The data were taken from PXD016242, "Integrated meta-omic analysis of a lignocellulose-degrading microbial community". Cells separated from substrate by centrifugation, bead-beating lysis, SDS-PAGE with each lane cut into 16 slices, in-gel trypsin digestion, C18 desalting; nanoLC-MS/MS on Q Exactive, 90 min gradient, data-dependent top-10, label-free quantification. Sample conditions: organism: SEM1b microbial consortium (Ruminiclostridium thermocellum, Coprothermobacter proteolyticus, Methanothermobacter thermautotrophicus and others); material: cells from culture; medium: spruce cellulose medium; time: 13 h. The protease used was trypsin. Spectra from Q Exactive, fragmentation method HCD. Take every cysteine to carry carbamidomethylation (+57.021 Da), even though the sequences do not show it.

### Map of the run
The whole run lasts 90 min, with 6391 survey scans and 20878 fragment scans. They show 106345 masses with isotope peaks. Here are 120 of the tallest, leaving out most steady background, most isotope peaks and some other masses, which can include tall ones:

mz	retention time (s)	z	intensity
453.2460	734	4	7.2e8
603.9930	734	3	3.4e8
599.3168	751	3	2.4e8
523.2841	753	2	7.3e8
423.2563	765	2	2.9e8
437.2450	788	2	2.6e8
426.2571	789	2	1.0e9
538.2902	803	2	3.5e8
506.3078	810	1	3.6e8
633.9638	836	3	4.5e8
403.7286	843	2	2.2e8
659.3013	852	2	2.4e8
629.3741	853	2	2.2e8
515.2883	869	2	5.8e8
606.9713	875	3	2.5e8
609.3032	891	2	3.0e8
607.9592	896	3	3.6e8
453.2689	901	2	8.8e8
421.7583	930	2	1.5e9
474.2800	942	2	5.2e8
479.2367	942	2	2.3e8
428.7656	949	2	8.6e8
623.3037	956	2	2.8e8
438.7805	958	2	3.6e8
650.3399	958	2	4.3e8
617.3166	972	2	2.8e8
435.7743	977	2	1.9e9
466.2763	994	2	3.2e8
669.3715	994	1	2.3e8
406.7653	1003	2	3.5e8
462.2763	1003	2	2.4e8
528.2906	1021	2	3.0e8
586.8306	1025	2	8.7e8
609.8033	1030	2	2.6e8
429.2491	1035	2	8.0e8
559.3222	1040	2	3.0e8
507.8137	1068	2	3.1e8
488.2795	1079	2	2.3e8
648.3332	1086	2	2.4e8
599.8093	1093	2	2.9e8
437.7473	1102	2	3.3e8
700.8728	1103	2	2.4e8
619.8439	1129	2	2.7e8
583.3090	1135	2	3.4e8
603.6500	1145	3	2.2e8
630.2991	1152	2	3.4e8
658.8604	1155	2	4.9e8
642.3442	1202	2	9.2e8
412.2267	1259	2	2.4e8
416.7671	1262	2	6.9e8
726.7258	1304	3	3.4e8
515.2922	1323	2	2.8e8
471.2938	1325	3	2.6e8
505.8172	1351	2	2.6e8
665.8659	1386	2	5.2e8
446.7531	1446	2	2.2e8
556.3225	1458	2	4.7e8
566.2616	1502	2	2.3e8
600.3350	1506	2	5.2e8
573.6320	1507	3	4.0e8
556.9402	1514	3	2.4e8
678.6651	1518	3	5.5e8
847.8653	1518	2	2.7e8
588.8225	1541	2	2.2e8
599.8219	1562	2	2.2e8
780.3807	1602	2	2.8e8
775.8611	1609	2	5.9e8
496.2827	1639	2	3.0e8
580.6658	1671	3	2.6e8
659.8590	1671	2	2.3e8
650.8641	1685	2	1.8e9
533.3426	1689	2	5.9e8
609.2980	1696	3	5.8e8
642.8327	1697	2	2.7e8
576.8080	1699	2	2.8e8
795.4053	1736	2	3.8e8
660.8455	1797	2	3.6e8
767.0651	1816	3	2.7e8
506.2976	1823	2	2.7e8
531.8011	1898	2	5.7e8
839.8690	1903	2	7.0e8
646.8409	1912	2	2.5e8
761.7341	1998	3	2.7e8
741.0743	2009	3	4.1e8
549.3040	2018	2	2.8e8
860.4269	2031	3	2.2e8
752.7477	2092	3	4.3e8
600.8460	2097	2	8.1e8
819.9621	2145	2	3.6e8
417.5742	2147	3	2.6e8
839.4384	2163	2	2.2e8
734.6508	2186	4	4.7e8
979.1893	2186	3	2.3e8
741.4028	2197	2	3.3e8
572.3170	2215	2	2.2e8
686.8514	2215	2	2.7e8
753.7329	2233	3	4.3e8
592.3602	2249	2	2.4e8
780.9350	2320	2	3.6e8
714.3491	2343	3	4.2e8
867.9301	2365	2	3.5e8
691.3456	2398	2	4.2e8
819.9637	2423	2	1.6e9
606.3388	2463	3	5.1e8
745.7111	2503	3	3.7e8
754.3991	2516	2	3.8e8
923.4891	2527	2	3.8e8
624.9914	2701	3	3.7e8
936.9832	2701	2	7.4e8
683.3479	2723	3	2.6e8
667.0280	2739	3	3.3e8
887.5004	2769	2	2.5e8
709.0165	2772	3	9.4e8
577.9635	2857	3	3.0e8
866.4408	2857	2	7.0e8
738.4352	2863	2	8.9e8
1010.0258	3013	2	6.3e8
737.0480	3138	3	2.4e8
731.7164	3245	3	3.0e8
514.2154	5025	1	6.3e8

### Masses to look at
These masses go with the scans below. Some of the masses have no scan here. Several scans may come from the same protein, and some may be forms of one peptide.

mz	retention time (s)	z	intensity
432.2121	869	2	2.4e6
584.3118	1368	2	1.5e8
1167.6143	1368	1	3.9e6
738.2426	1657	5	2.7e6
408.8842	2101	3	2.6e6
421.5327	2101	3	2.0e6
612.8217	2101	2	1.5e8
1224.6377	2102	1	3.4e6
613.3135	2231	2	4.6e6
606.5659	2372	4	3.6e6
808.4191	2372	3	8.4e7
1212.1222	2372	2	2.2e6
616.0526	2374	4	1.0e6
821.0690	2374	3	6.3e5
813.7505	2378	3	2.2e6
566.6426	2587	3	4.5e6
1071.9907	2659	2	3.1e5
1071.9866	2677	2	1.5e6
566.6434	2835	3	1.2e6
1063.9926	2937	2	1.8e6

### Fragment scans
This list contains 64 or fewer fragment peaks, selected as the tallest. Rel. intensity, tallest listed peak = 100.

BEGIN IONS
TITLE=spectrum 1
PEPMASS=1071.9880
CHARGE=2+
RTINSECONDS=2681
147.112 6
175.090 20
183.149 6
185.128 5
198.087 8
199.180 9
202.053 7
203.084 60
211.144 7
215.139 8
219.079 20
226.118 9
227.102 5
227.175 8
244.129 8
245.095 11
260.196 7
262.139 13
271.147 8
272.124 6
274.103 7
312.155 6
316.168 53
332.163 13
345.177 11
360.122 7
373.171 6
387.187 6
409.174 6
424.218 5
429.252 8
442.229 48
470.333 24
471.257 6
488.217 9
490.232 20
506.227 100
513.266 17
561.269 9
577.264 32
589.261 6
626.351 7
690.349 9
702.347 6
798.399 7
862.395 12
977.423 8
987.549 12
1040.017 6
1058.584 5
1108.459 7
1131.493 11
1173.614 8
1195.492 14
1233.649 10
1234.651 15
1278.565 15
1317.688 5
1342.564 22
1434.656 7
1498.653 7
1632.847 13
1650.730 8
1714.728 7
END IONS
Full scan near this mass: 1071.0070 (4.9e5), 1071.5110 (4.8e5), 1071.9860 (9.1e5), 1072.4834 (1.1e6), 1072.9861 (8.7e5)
Rank 1: AMIITDGVFSMDGDIAPM(+15.99)DK 99%
From: 8-amino-7-oxononanoate synthase (COPRO5265_1289, B5Y9Z4, Coprothermobacter proteolyticus)
What each peak is:
y1	147.11
a2	175.09
internal-IA	185.13
internal-II-CO	199.18
b2	203.08
internal-IT	215.14
internal-SM	219.08
internal-II	227.18
y2-H2O	244.13
internal-PM(+15.99)	245.10
y2	262.14
internal-DGV	272.12
internal-TDG	274.10
b3	316.17
y3-CH4SO	345.18
internal-PM(+15.99)D	360.12
internal-TDGV	373.17
internal-ITDG	387.19
y3	409.17
b4	429.25
y4-CH4SO	442.23
y4-H2O	488.22
y4	506.23
y5-CH4SO	513.27
y5	577.26
y6-CH4SO	626.35
y6	690.35
b7	702.35
y8-CH4SO	798.40
y8	862.40
y9	977.42
y10	1108.46
y11-CH4SO	1131.49
y11	1195.49
y12-CH4SO	1278.57
y12	1342.56
y14-CH4SO	1434.66
y14	1498.65
y16-CH4SO	1650.73
y16	1714.73

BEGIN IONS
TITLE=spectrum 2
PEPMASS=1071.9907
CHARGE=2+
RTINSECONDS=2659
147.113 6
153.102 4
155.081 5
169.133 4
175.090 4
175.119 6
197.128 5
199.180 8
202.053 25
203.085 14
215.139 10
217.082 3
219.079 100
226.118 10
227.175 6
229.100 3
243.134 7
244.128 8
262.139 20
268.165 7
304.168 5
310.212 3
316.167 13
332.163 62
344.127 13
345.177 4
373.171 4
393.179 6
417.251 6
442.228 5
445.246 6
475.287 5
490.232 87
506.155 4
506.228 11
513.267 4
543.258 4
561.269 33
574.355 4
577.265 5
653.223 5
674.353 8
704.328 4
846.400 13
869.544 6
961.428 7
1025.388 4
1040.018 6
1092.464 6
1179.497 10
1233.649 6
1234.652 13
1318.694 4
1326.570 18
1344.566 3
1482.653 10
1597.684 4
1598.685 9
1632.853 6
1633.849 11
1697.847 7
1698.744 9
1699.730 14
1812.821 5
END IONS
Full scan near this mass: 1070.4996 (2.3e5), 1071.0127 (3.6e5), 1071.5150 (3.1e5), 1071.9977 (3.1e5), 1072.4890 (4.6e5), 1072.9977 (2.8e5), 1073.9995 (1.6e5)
Rank 1: AM(+15.99)IITDGVFSMDGDIAPMDK 99%
From: 8-amino-7-oxononanoate synthase (COPRO5265_1289, B5Y9Z4, Coprothermobacter proteolyticus)
What each peak is:
y1	147.11
b2-CH4SO	155.08
internal-IT-H2O	197.13
internal-II-CO	199.18
internal-IT	215.14
internal-TD	217.08
b2	219.08
internal-II	227.18
internal-PM	229.10
y2-H2O	244.13
y2	262.14
b3-CH4SO	268.17
a3	304.17
b3	332.16
internal-PMD	344.13
internal-TDGV	373.17
y3	393.18
a4	417.25
b4	445.25
y4	490.23
y5-H2O	543.26
y5	561.27
y6	674.35
y8	846.40
y9	961.43
y10	1092.46
y11	1179.50
y12	1326.57
y14	1482.65
y15	1597.68
y16	1698.74

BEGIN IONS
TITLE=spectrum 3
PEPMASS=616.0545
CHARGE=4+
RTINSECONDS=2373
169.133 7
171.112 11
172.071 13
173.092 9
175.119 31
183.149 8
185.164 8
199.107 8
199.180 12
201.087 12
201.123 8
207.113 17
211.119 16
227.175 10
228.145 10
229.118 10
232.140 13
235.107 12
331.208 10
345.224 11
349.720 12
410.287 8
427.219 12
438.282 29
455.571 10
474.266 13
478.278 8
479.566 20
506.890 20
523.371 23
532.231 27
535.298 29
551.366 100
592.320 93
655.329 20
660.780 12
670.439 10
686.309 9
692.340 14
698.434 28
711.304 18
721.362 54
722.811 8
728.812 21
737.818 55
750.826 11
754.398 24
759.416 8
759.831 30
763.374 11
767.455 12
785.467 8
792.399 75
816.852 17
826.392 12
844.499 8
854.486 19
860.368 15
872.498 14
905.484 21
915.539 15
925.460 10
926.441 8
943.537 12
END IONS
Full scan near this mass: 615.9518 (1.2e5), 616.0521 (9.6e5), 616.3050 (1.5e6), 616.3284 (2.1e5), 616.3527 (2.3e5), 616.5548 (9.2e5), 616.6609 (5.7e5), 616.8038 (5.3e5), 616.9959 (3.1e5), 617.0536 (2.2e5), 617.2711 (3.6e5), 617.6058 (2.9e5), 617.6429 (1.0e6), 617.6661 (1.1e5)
Rank 1: ARPLLFSSAPTAADVYASMEAVR and a potassium ion in place of a proton (+37.956 Da), position not fixed by the fragments 90%
From: 8-amino-7-oxononanoate synthase (COPRO5265_1289, B5Y9Z4, Coprothermobacter proteolyticus)
What each peak is:
y1	175.12
b2-NH3	211.12
b2	228.15
y3	345.22
b6 2+	349.72
a4	410.29
b4	438.28
y4	474.27
a5	523.37
b5	551.37
y12 2+	660.78
a6	670.44
y6	692.34
b6	698.43
y13 2+	711.30
y14-H2O 2+	750.83
y14 2+	759.83
y7	763.37
b7-H2O	767.46
b7	785.47
a8	844.50
b8-H2O	854.49
b8	872.50
a9	915.54
y8	926.44
b9	943.54

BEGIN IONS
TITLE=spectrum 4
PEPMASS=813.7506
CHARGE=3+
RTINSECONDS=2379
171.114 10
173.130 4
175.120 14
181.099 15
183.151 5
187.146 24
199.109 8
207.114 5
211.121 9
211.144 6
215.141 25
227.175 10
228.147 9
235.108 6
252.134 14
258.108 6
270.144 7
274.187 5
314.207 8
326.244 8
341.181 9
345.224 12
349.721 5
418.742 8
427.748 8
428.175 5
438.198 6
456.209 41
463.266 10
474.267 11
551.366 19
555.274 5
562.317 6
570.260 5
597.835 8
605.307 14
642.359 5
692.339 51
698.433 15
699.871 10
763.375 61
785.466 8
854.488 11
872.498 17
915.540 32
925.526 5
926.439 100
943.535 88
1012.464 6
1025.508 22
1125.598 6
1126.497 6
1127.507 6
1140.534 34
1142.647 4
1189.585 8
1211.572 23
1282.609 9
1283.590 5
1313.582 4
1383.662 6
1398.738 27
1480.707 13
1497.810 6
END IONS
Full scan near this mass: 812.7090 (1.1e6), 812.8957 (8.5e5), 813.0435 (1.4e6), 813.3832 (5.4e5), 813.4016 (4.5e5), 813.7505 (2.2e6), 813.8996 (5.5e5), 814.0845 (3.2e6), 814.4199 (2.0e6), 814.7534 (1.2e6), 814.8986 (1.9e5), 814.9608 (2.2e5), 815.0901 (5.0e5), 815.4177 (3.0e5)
Relative to scan 3, this peptide measures about 21.96 Da lighter. Recurring here: scan 3's b8, b9, y1, y3, y4, y6, y7 and y8.
Rank 1: ARPLLFSSAP(+15.99)TAADVYASMEAVR 99%
From: 8-amino-7-oxononanoate synthase (COPRO5265_1289, B5Y9Z4, Coprothermobacter proteolyticus)
What each peak is:
internal-AV	171.11
y1	175.12
internal-PL-CO	183.15
internal-FS-CO	207.11
b2-NH3	211.12
internal-PL	211.14
internal-LL	227.18
b2	228.15
internal-FS	235.11
internal-AAD	258.11
y2	274.19
y3	345.22
b6 2+	349.72
b8-H2O 2+	427.75
b9-H2O 2+	463.27
y4	474.27
b5	551.37
y5	605.31
y6	692.34
b6	698.43
y7	763.38
b7	785.47
b8-H2O	854.49
b8	872.50
a9	915.54
b9-H2O	925.53
y8	926.44
b9	943.54
y9	1025.51
y10	1140.53
y11	1211.57
y12	1282.61
y13	1383.66

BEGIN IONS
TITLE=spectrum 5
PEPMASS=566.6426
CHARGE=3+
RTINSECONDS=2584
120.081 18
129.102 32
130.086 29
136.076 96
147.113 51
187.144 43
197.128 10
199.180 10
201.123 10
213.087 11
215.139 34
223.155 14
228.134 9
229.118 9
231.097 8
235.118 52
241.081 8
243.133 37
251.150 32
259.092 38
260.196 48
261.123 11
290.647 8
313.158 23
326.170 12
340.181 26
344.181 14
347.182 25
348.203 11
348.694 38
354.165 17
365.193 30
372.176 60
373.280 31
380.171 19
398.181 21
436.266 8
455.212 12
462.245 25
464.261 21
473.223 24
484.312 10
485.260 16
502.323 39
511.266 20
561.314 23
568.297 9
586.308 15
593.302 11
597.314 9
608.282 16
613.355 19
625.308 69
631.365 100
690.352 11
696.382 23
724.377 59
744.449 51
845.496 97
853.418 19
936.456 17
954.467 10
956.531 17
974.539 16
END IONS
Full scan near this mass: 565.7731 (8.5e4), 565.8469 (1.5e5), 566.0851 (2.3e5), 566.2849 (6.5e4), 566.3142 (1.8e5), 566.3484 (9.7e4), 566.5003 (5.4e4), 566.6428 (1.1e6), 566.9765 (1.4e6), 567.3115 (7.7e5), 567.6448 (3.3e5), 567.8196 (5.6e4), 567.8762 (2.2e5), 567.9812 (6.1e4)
Rank 1: YPHLNVQ(+0.98)TLEELLK 99%
From: 8-amino-7-oxononanoate synthase (COPRO5265_1289, B5Y9Z4, Coprothermobacter proteolyticus)
What each peak is:
y1-H2O	129.10
y1-NH3	130.09
Y immonium	136.08
y1	147.11
y3 2+	187.14
internal-TL-H2O	197.13
internal-VQ(+0.98)-CO	201.12
internal-Q(+0.98)T-H2O	213.09
internal-TL	215.14
internal-HL-CO	223.16
internal-LN	228.13
internal-VQ(+0.98)	229.12
internal-Q(+0.98)T	231.10
internal-PH	235.12
internal-EE-H2O	241.08
internal-LE	243.13
internal-HL	251.15
internal-EE	259.09
y2	260.20
b2	261.12
b5 2+	313.16
internal-Q(+0.98)TL-H2O	326.17
internal-Q(+0.98)TL	344.18
internal-PHL	348.20
internal-LEE-H2O	354.17
internal-HLN	365.19
internal-LEE	372.18
y3	373.28
b3-H2O	380.17
b3	398.18
internal-PHLN	462.25
internal-HLNV	464.26
internal-Q(+0.98)TLE	473.22
y4-H2O	484.31
internal-LEEL	485.26
y4	502.32
b4	511.27
internal-PHLNV	561.31
a5	597.31
b5-NH3	608.28
y5-H2O	613.36
b5	625.31
y5	631.37
internal-PHLNVQ(+0.98)	690.35
a6	696.38
b6	724.38
y6	744.45
y7	845.50
b7	853.42
b8-H2O	936.46
b8	954.47
y8-H2O	956.53
y8	974.54

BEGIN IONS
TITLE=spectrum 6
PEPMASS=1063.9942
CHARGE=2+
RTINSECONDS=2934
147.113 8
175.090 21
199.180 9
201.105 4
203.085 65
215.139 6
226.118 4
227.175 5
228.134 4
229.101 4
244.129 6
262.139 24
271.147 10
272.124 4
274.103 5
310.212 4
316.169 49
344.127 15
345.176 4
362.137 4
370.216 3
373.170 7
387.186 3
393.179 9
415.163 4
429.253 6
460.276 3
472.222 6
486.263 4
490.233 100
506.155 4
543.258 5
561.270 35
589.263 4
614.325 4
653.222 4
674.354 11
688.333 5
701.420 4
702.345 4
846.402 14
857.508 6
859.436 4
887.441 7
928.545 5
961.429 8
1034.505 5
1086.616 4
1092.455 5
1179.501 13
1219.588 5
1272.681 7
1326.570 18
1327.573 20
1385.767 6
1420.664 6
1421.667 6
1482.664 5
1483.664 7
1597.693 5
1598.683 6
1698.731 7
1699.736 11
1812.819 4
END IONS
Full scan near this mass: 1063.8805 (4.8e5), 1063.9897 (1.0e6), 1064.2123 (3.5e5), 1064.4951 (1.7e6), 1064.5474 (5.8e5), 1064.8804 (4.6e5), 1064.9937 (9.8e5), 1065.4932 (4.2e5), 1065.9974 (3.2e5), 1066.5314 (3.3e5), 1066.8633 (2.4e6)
Compared with scan 1, this peptide measures about 15.99 Da lighter. Shared peaks include that scan's b2, b3, b4, b7, y1 and y2. Shifted by that mass: that scan's y3 to 393.18, y4 to 490.23, y5 to 561.27, y6 to 674.35, y8 to 846.40.
Rank 1: AMIITDGVFSMDGDIAPMDK 99%
From: 8-amino-7-oxononanoate synthase (COPRO5265_1289, B5Y9Z4, Coprothermobacter proteolyticus)
What each peak is:
y1	147.11
a2	175.09
internal-II-CO	199.18
internal-PM-CO	201.11
b2	203.09
internal-IT	215.14
internal-II	227.18
internal-PM	229.10
y2-H2O	244.13
y2	262.14
internal-DGV	272.12
internal-TDG	274.10
b3	316.17
internal-PMD	344.13
internal-TDGV	373.17
internal-ITDG	387.19
y3	393.18
internal-APMD	415.16
b4	429.25
y4-H2O	472.22
y4	490.23
y5-H2O	543.26
y5	561.27
y6	674.35
b7	702.35
y8	846.40
y9	961.43
y11	1179.50
y12	1326.57
y12 13C	1327.57
y14	1482.66
y14 13C	1483.66
y15	1597.69
y16	1698.73
y16 13C	1699.74

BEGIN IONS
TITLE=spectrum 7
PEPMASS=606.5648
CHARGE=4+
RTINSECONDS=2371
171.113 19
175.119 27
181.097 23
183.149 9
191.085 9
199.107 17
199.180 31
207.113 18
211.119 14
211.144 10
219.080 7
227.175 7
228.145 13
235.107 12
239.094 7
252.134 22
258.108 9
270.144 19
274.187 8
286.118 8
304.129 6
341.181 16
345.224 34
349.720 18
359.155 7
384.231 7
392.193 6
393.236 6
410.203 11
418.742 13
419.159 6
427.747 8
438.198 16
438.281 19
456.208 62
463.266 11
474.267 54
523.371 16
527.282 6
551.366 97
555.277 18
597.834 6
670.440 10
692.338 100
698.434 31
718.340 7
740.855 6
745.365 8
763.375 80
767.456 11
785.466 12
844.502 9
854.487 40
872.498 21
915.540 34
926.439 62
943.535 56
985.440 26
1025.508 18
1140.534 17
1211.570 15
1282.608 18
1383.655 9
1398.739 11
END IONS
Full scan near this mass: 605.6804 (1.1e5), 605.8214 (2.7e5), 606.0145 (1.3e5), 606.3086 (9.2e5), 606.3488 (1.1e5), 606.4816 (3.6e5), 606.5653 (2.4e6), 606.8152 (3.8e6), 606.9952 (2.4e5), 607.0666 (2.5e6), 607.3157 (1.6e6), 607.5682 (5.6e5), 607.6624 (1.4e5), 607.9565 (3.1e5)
Compared with scan 4, this peptide measures about 16.00 Da lighter. Recurring here: that scan's y6, y7, y8, y9, y10, y11, y12 and y13.
Rank 1: ARPLLFSSAPTAADVYASMEAVR 99%
From: 8-amino-7-oxononanoate synthase (COPRO5265_1289, B5Y9Z4, Coprothermobacter proteolyticus)
What each peak is:
internal-AV	171.11
y1	175.12
internal-PT-H2O	181.10
internal-PL-CO	183.15
internal-SM-CO	191.09
internal-PT	199.11
internal-LL-CO	199.18
internal-FS-CO	207.11
b2-NH3	211.12
internal-PL	211.14
internal-SM	219.08
internal-LL	227.18
b2	228.15
internal-FS	235.11
internal-APT-H2O	252.13
internal-AAD	258.11
internal-APT	270.14
y2	274.19
internal-APTA	341.18
y3	345.22
b6 2+	349.72
internal-TAAD	359.16
b7-H2O 2+	384.23
b7 2+	393.24
internal-ASME	419.16
b8-H2O 2+	427.75
b4	438.28
internal-PTAAD	456.21
b9-H2O 2+	463.27
y4	474.27
a5	523.37
b5	551.37
internal-PTAADV	555.28
b12-H2O 2+	597.83
a6	670.44
y6	692.34
b6	698.43
y14 2+	740.86
y7-H2O	745.37
y7	763.38
b7-H2O	767.46
b7	785.47
a8	844.50
b8-H2O	854.49
b8	872.50
a9	915.54
y8	926.44
b9	943.54
y9	1025.51
y10	1140.53
y11	1211.57
y12	1282.61
y13	1383.66
b14	1398.74

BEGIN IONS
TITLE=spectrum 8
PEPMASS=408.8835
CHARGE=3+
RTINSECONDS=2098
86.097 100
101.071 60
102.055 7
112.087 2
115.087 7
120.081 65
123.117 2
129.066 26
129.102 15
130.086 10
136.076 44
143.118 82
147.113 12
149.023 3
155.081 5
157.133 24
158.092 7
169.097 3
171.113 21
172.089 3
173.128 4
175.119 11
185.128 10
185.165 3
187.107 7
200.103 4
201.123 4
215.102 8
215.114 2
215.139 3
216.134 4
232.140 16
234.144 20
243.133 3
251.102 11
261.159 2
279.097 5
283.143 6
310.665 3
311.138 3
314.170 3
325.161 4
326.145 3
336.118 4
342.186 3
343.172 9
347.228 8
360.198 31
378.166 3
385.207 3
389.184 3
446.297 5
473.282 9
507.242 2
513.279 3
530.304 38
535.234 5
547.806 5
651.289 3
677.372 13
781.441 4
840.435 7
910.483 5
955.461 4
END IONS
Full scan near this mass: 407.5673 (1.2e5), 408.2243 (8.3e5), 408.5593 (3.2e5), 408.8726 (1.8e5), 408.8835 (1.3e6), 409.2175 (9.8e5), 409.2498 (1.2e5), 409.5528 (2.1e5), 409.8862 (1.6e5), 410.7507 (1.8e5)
Rank 1: GIVDYFGLQGR 99%
From: 8-amino-7-oxononanoate synthase (COPRO5265_1289, B5Y9Z4, Coprothermobacter proteolyticus)
What each peak is:
L/I immonium	86.10
Q immonium	101.07
R-NH3 immonium	112.09
F immonium	120.08
Y immonium	136.08
a2	143.12
y1-NH3	158.09
b2	171.11
y3-NH3 2+	172.09
y1	175.12
internal-VD-CO	187.11
internal-VD	215.10
y2-NH3	215.11
y2	232.14
internal-DY-CO	251.10
internal-DY	279.10
internal-YF-CO	283.14
internal-YF	311.14
y3-H2O	342.19
y3-NH3	343.17
y3	360.20
internal-VDY	378.17
b4	385.21
y4	473.28
y5-NH3	513.28
y5	530.30
y6	677.37
y7	840.44
y8	955.46

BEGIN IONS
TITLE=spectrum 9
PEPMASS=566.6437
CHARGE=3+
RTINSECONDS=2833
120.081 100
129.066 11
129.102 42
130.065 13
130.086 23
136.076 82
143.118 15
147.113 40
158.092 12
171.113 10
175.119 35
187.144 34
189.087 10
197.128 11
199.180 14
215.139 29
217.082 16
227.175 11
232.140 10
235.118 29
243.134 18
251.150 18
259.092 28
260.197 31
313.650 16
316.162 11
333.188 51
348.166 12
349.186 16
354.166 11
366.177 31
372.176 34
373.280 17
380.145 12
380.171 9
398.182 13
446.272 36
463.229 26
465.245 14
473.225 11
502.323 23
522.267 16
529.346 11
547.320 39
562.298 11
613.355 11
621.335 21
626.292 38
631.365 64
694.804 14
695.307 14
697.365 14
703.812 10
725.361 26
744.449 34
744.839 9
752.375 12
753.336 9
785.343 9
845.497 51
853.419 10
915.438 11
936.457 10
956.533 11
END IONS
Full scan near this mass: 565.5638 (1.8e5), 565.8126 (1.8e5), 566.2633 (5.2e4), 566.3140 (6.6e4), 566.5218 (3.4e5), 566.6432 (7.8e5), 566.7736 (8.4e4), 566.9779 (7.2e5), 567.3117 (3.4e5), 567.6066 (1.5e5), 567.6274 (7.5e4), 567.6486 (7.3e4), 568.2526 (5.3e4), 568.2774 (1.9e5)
The same precursor as scan 5, but 4 min later. A modification may sit on another residue here, which would move the fragments between the two sites. The peaks in common include that scan's y1, y2, y3, y3 2+, y4, y5, y6 and y7.
Rank 1: YPHLN(+0.98)VQTLEELLK 98%
From: 8-amino-7-oxononanoate synthase (COPRO5265_1289, B5Y9Z4, Coprothermobacter proteolyticus)
What each peak is:
y1-H2O	129.10
y1-NH3	130.09
Y immonium	136.08
y1	147.11
y3 2+	187.14
y2	260.20
b5 2+	313.65
internal-LEE-H2O	354.17
internal-HLN(+0.98)	366.18
internal-LEE	372.18
y3	373.28
b3-H2O	380.17
b3	398.18
internal-PHLN(+0.98)	463.23
internal-HLN(+0.98)V	465.25
internal-TLEE	473.23
y4	502.32
internal-PHLN(+0.98)V	562.30
y5-H2O	613.36
b5	626.29
y5	631.37
a6	697.37
b6	725.36
y6	744.45
y7	845.50
b7	853.42
b8-H2O	936.46
y8-NH3	956.53

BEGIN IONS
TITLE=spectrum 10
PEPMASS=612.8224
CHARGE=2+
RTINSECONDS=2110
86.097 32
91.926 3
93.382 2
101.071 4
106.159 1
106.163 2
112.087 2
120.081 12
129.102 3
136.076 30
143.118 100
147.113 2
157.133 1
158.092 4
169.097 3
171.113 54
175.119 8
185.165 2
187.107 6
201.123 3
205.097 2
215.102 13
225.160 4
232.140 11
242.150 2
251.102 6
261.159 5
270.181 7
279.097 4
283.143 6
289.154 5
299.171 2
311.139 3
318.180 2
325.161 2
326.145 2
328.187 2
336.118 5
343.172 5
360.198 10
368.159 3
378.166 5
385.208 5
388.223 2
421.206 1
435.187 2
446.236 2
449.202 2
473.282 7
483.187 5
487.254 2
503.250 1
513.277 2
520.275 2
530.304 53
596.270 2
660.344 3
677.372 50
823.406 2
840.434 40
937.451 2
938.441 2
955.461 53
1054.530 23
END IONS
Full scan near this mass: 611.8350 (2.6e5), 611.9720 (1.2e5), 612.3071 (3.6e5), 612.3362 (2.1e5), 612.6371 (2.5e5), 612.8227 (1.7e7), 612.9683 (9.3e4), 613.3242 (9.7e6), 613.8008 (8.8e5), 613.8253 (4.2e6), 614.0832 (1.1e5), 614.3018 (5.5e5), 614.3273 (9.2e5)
Same neutral mass as scan 8, at another charge and at about the same time. Recurring here: that scan's y1, y2, y3, y4, y5, y6, y7 and y8.
Rank 1: GIVDYFGLQGR 99%
From: 8-amino-7-oxononanoate synthase (COPRO5265_1289, B5Y9Z4, Coprothermobacter proteolyticus)
What each peak is:
L/I immonium	86.10
Q immonium	101.07
R-NH3 immonium	112.09
F immonium	120.08
Y immonium	136.08
a2	143.12
y1-NH3	158.09
b2	171.11
y1	175.12
internal-VD-CO	187.11
internal-FG	205.10
internal-VD	215.10
y2	232.14
internal-LQ	242.15
internal-DY-CO	251.10
b3	270.18
internal-DY	279.10
internal-YF-CO	283.14
internal-GLQ	299.17
internal-YF	311.14
internal-FGL	318.18
internal-IVD	328.19
y3-NH3	343.17
y3	360.20
internal-YFG	368.16
internal-VDY	378.17
b4	385.21
internal-FGLQ	446.24
y4	473.28
internal-DYFG	483.19
y5-NH3	513.28
y5	530.30
y6-NH3	660.34
y6	677.37
y7-NH3	823.41
y7	840.43
y8-H2O	937.45
y8-NH3	938.44
y8	955.46
y9	1054.53

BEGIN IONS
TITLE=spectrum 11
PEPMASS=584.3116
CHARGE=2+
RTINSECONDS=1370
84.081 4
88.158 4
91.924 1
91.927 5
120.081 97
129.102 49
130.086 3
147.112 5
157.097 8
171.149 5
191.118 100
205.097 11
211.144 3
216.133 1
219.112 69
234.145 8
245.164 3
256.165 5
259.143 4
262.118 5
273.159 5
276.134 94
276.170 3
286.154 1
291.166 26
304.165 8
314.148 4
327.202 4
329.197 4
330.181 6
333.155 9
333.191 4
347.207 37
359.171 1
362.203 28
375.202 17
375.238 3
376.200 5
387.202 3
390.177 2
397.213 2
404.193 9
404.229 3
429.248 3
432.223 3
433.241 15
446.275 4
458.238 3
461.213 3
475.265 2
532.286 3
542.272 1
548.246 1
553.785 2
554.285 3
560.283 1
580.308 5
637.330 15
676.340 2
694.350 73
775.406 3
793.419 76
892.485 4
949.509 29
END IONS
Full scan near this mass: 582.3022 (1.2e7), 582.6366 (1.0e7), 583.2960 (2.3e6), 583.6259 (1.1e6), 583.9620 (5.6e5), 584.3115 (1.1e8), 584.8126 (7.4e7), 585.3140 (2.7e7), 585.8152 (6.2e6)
Rank 1: AFGVVGGFAAGSK 99%
From: 8-amino-7-oxononanoate synthase (COPRO5265_1289, B5Y9Z4, Coprothermobacter proteolyticus)
What each peak is:
K-NH3 immonium	84.08
F immonium	120.08
y1-H2O	129.10
y1-NH3	130.09
y1	147.11
internal-GV	157.10
a2	191.12
internal-FG	205.10
y2-H2O	216.13
b2	219.11
y2	234.15
internal-GVV	256.17
internal-GGF	262.12
y3-H2O	273.16
b3	276.13
y3	291.17
internal-FGV	304.17
internal-GGFA	333.16
a4	347.21
y4	362.20
b4	375.20
y9 2+	397.21
y5	433.24
y6	580.31
y7	637.33
y8-H2O	676.34
y8	694.35
y9-H2O	775.41
y9	793.42
y10	892.49
y11	949.51

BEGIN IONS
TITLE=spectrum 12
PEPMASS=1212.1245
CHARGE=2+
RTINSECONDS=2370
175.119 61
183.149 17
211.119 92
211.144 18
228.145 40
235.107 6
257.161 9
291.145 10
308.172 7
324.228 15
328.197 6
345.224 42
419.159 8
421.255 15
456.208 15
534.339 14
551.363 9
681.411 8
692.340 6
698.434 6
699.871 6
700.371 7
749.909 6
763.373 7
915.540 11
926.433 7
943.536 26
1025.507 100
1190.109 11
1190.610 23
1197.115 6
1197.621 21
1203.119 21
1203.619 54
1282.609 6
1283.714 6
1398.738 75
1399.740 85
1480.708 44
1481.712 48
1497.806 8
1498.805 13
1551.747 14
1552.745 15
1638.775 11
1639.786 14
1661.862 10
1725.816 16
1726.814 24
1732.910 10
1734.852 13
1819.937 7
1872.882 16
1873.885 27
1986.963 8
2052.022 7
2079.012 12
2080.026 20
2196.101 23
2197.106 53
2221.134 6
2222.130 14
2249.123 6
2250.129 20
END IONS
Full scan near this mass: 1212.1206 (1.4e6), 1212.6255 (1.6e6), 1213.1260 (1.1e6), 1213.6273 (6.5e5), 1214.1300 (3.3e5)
Same neutral mass as scan 7, in a different charge state and at about the same time. The peaks in common include scan 7's b14, y1, y3, y6, y7, y8, y9 and y12.
Rank 1: ARPLLFSSAPTAADVYASMEAVR 99%
From: 8-amino-7-oxononanoate synthase (COPRO5265_1289, B5Y9Z4, Coprothermobacter proteolyticus)
What each peak is:
y1	175.12
internal-PL-CO	183.15
b2-NH3	211.12
internal-PL	211.14
b2	228.15
internal-FS	235.11
y2-NH3	257.16
b3-NH3	308.17
internal-PLL	324.23
y3-NH3	328.20
y3	345.22
internal-ASME	419.16
b4-NH3	421.26
internal-PTAAD	456.21
b5-NH3	534.34
b5	551.36
b6-NH3	681.41
y6	692.34
b6	698.43
b14 2+	699.87
b14 2+ 13C	700.37
y7	763.37
a9	915.54
y8	926.43
b9	943.54
y9	1025.51
precursor-H2O 2+	1203.12
precursor-NH3 2+	1203.62
y12	1282.61
b13	1283.71
b14	1398.74
b14 13C	1399.74
y14	1480.71
y14 13C	1481.71
b15	1497.81
b15 13C	1498.81
y15	1551.75
y15 13C	1552.75
y16	1638.78
y16 13C	1639.79
y17	1725.82
y17 13C	1726.81
y18	1872.88
y18 13C	1873.89
b20	2079.01
b20 13C	2080.03
y21	2196.10
y21 13C	2197.11
a22	2221.13
a22 13C	2222.13
b22	2249.12

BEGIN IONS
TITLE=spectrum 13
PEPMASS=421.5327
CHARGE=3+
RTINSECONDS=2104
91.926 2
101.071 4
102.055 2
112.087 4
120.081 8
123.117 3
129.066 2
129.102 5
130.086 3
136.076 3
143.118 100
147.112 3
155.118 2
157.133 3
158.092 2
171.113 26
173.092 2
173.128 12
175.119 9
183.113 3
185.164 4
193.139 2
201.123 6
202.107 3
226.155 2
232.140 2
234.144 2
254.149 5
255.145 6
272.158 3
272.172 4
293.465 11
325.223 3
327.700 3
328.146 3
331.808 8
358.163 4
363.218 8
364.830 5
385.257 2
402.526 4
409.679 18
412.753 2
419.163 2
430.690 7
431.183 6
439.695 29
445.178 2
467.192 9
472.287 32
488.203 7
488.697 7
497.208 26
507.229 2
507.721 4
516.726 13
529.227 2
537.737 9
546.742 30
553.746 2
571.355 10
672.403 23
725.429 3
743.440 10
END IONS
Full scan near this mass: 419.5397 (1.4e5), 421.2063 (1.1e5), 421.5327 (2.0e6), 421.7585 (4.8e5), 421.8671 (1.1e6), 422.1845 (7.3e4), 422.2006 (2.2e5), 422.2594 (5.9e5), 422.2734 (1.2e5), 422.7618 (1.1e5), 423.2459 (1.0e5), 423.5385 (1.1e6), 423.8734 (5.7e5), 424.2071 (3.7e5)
Rank 1: none found

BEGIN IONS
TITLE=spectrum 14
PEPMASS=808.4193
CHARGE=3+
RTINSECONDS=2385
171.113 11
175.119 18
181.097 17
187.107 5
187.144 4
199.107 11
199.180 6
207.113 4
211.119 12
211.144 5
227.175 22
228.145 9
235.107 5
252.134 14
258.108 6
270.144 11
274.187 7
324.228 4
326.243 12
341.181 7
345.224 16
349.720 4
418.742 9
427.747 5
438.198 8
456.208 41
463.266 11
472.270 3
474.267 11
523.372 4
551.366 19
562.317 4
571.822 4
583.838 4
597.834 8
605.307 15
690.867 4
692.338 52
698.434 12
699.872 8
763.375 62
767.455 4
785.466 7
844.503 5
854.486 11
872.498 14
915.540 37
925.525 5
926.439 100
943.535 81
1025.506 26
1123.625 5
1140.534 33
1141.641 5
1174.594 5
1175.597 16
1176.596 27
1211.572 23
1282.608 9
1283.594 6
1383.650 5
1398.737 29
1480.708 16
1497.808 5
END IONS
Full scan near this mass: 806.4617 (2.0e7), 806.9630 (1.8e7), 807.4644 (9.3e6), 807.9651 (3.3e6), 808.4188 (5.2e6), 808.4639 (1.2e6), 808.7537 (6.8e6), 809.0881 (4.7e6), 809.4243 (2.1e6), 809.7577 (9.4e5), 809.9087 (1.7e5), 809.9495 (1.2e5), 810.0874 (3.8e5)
Same neutral mass as scan 12, at another charge and at about the same time. Shared peaks include scan 12's y1, y3, y6, y7, y8, y9, y12 and y14.
Rank 1: ARPLLFSSAPTAADVYASMEAVR 99%
From: 8-amino-7-oxononanoate synthase (COPRO5265_1289, B5Y9Z4, Coprothermobacter proteolyticus)
What each peak is:
internal-AV	171.11
y1	175.12
internal-PT-H2O	181.10
internal-PT	199.11
internal-LL-CO	199.18
internal-FS-CO	207.11
b2-NH3	211.12
internal-PL	211.14
internal-LL	227.18
b2	228.15
internal-FS	235.11
internal-APT-H2O	252.13
internal-AAD	258.11
internal-APT	270.14
y2	274.19
internal-PLL	324.23
internal-APTA	341.18
y3	345.22
b6 2+	349.72
b8-H2O 2+	427.75
internal-PTAAD	456.21
b9-H2O 2+	463.27
b9 2+	472.27
y4	474.27
a5	523.37
b5	551.37
b11-H2O 2+	562.32
b12-H2O 2+	597.83
y5	605.31
b14-H2O 2+	690.87
y6	692.34
b6	698.43
b14 2+	699.87
y7	763.38
b7-H2O	767.46
b7	785.47
a8	844.50
b8-H2O	854.49
b8	872.50
a9	915.54
b9-H2O	925.53
y8	926.44
b9	943.54
y9	1025.51
b11-H2O	1123.63
y10	1140.53
b11	1141.64
y22 2+	1176.60
y11	1211.57
y12	1282.61
y13	1383.65
b14	1398.74
y14	1480.71
b15	1497.81

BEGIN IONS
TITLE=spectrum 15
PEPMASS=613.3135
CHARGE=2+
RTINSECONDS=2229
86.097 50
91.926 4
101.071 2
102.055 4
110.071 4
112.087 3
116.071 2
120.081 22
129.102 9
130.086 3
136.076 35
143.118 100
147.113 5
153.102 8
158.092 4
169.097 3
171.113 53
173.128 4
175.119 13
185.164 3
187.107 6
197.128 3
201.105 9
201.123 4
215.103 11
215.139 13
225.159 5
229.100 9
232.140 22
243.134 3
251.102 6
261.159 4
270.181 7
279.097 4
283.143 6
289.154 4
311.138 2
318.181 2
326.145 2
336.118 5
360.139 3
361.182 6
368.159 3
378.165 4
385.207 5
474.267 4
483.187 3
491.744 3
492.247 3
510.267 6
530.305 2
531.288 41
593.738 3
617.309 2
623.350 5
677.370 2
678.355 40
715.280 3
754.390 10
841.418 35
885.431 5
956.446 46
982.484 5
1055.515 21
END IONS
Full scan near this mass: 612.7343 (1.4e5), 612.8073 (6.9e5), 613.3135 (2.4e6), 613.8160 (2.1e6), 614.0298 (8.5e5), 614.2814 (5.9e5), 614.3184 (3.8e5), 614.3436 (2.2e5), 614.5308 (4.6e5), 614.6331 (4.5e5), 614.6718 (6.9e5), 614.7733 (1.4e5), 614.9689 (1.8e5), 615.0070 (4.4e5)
Compared with scan 10, the neutral mass is about 0.98 Da heavier. The peaks in common include scan 10's b2, b3, b4, y1 and y2. Shifted by that mass: that scan's y3 to 361.18, y4 to 474.27, y5 to 531.29, y6 to 678.36, y7 to 841.42.
Rank 1: GIVDYFGLQ(+0.98)GR 99%
From: 8-amino-7-oxononanoate synthase (COPRO5265_1289, B5Y9Z4, Coprothermobacter proteolyticus)
What each peak is:
L/I immonium	86.10
R-NH3 immonium	112.09
F immonium	120.08
Y immonium	136.08
a2	143.12
b2-H2O	153.10
y1-NH3	158.09
b2	171.11
y1	175.12
internal-VD-CO	187.11
internal-VD	215.10
internal-LQ(+0.98)-CO	215.14
y2	232.14
internal-LQ(+0.98)	243.13
internal-DY-CO	251.10
b3	270.18
internal-DY	279.10
internal-YF-CO	283.14
internal-YF	311.14
internal-FGL	318.18
y3	361.18
internal-YFG	368.16
internal-VDY	378.17
b4	385.21
y4	474.27
internal-DYFG	483.19
y5	531.29
y6	678.36
y7	841.42
y8	956.45
y9	1055.52

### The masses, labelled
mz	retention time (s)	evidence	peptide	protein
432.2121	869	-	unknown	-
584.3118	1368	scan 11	AFGVVGGFAAGSK	COPRO5265_1289
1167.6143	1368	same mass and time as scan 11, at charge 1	AFGVVGGFAAGSK	COPRO5265_1289
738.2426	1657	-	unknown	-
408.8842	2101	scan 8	GIVDYFGLQGR	COPRO5265_1289
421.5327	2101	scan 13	unknown	-
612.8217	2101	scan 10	GIVDYFGLQGR	COPRO5265_1289
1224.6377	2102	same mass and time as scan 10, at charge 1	GIVDYFGLQGR	COPRO5265_1289
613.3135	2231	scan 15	GIVDYFGLQ(+0.98)GR	COPRO5265_1289
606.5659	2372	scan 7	ARPLLFSSAPTAADVYASMEAVR	COPRO5265_1289
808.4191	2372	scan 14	ARPLLFSSAPTAADVYASMEAVR	COPRO5265_1289
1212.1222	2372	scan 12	ARPLLFSSAPTAADVYASMEAVR	COPRO5265_1289
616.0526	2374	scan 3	ARPLLFSSAPTAADVYASMEAVR and a potassium ion in place of a proton (+37.956 Da), position not fixed by the fragments	COPRO5265_1289
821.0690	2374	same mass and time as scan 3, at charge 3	ARPLLFSSAPTAADVYASMEAVR and a potassium ion in place of a proton (+37.956 Da), position not fixed by the fragments	COPRO5265_1289
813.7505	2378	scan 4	ARPLLFSSAP(+15.99)TAADVYASMEAVR	COPRO5265_1289
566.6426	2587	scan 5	YPHLNVQ(+0.98)TLEELLK	COPRO5265_1289
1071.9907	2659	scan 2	AM(+15.99)IITDGVFSMDGDIAPMDK	COPRO5265_1289
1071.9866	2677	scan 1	AMIITDGVFSMDGDIAPM(+15.99)DK	COPRO5265_1289
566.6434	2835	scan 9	YPHLN(+0.98)VQTLEELLK	COPRO5265_1289
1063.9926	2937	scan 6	AMIITDGVFSMDGDIAPMDK	COPRO5265_1289

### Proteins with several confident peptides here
- Scans 1, 2, 3, 4, 5, 6, 7, 8, 9, 10, 11, 12, 14 and 15: 5 peptides of 8-amino-7-oxononanoate synthase (COPRO5265_1289, B5Y9Z4, Coprothermobacter proteolyticus). These scans cover residues 149-162, 171-190, 219-229, 240-252 and 262-284 of its 393 residues.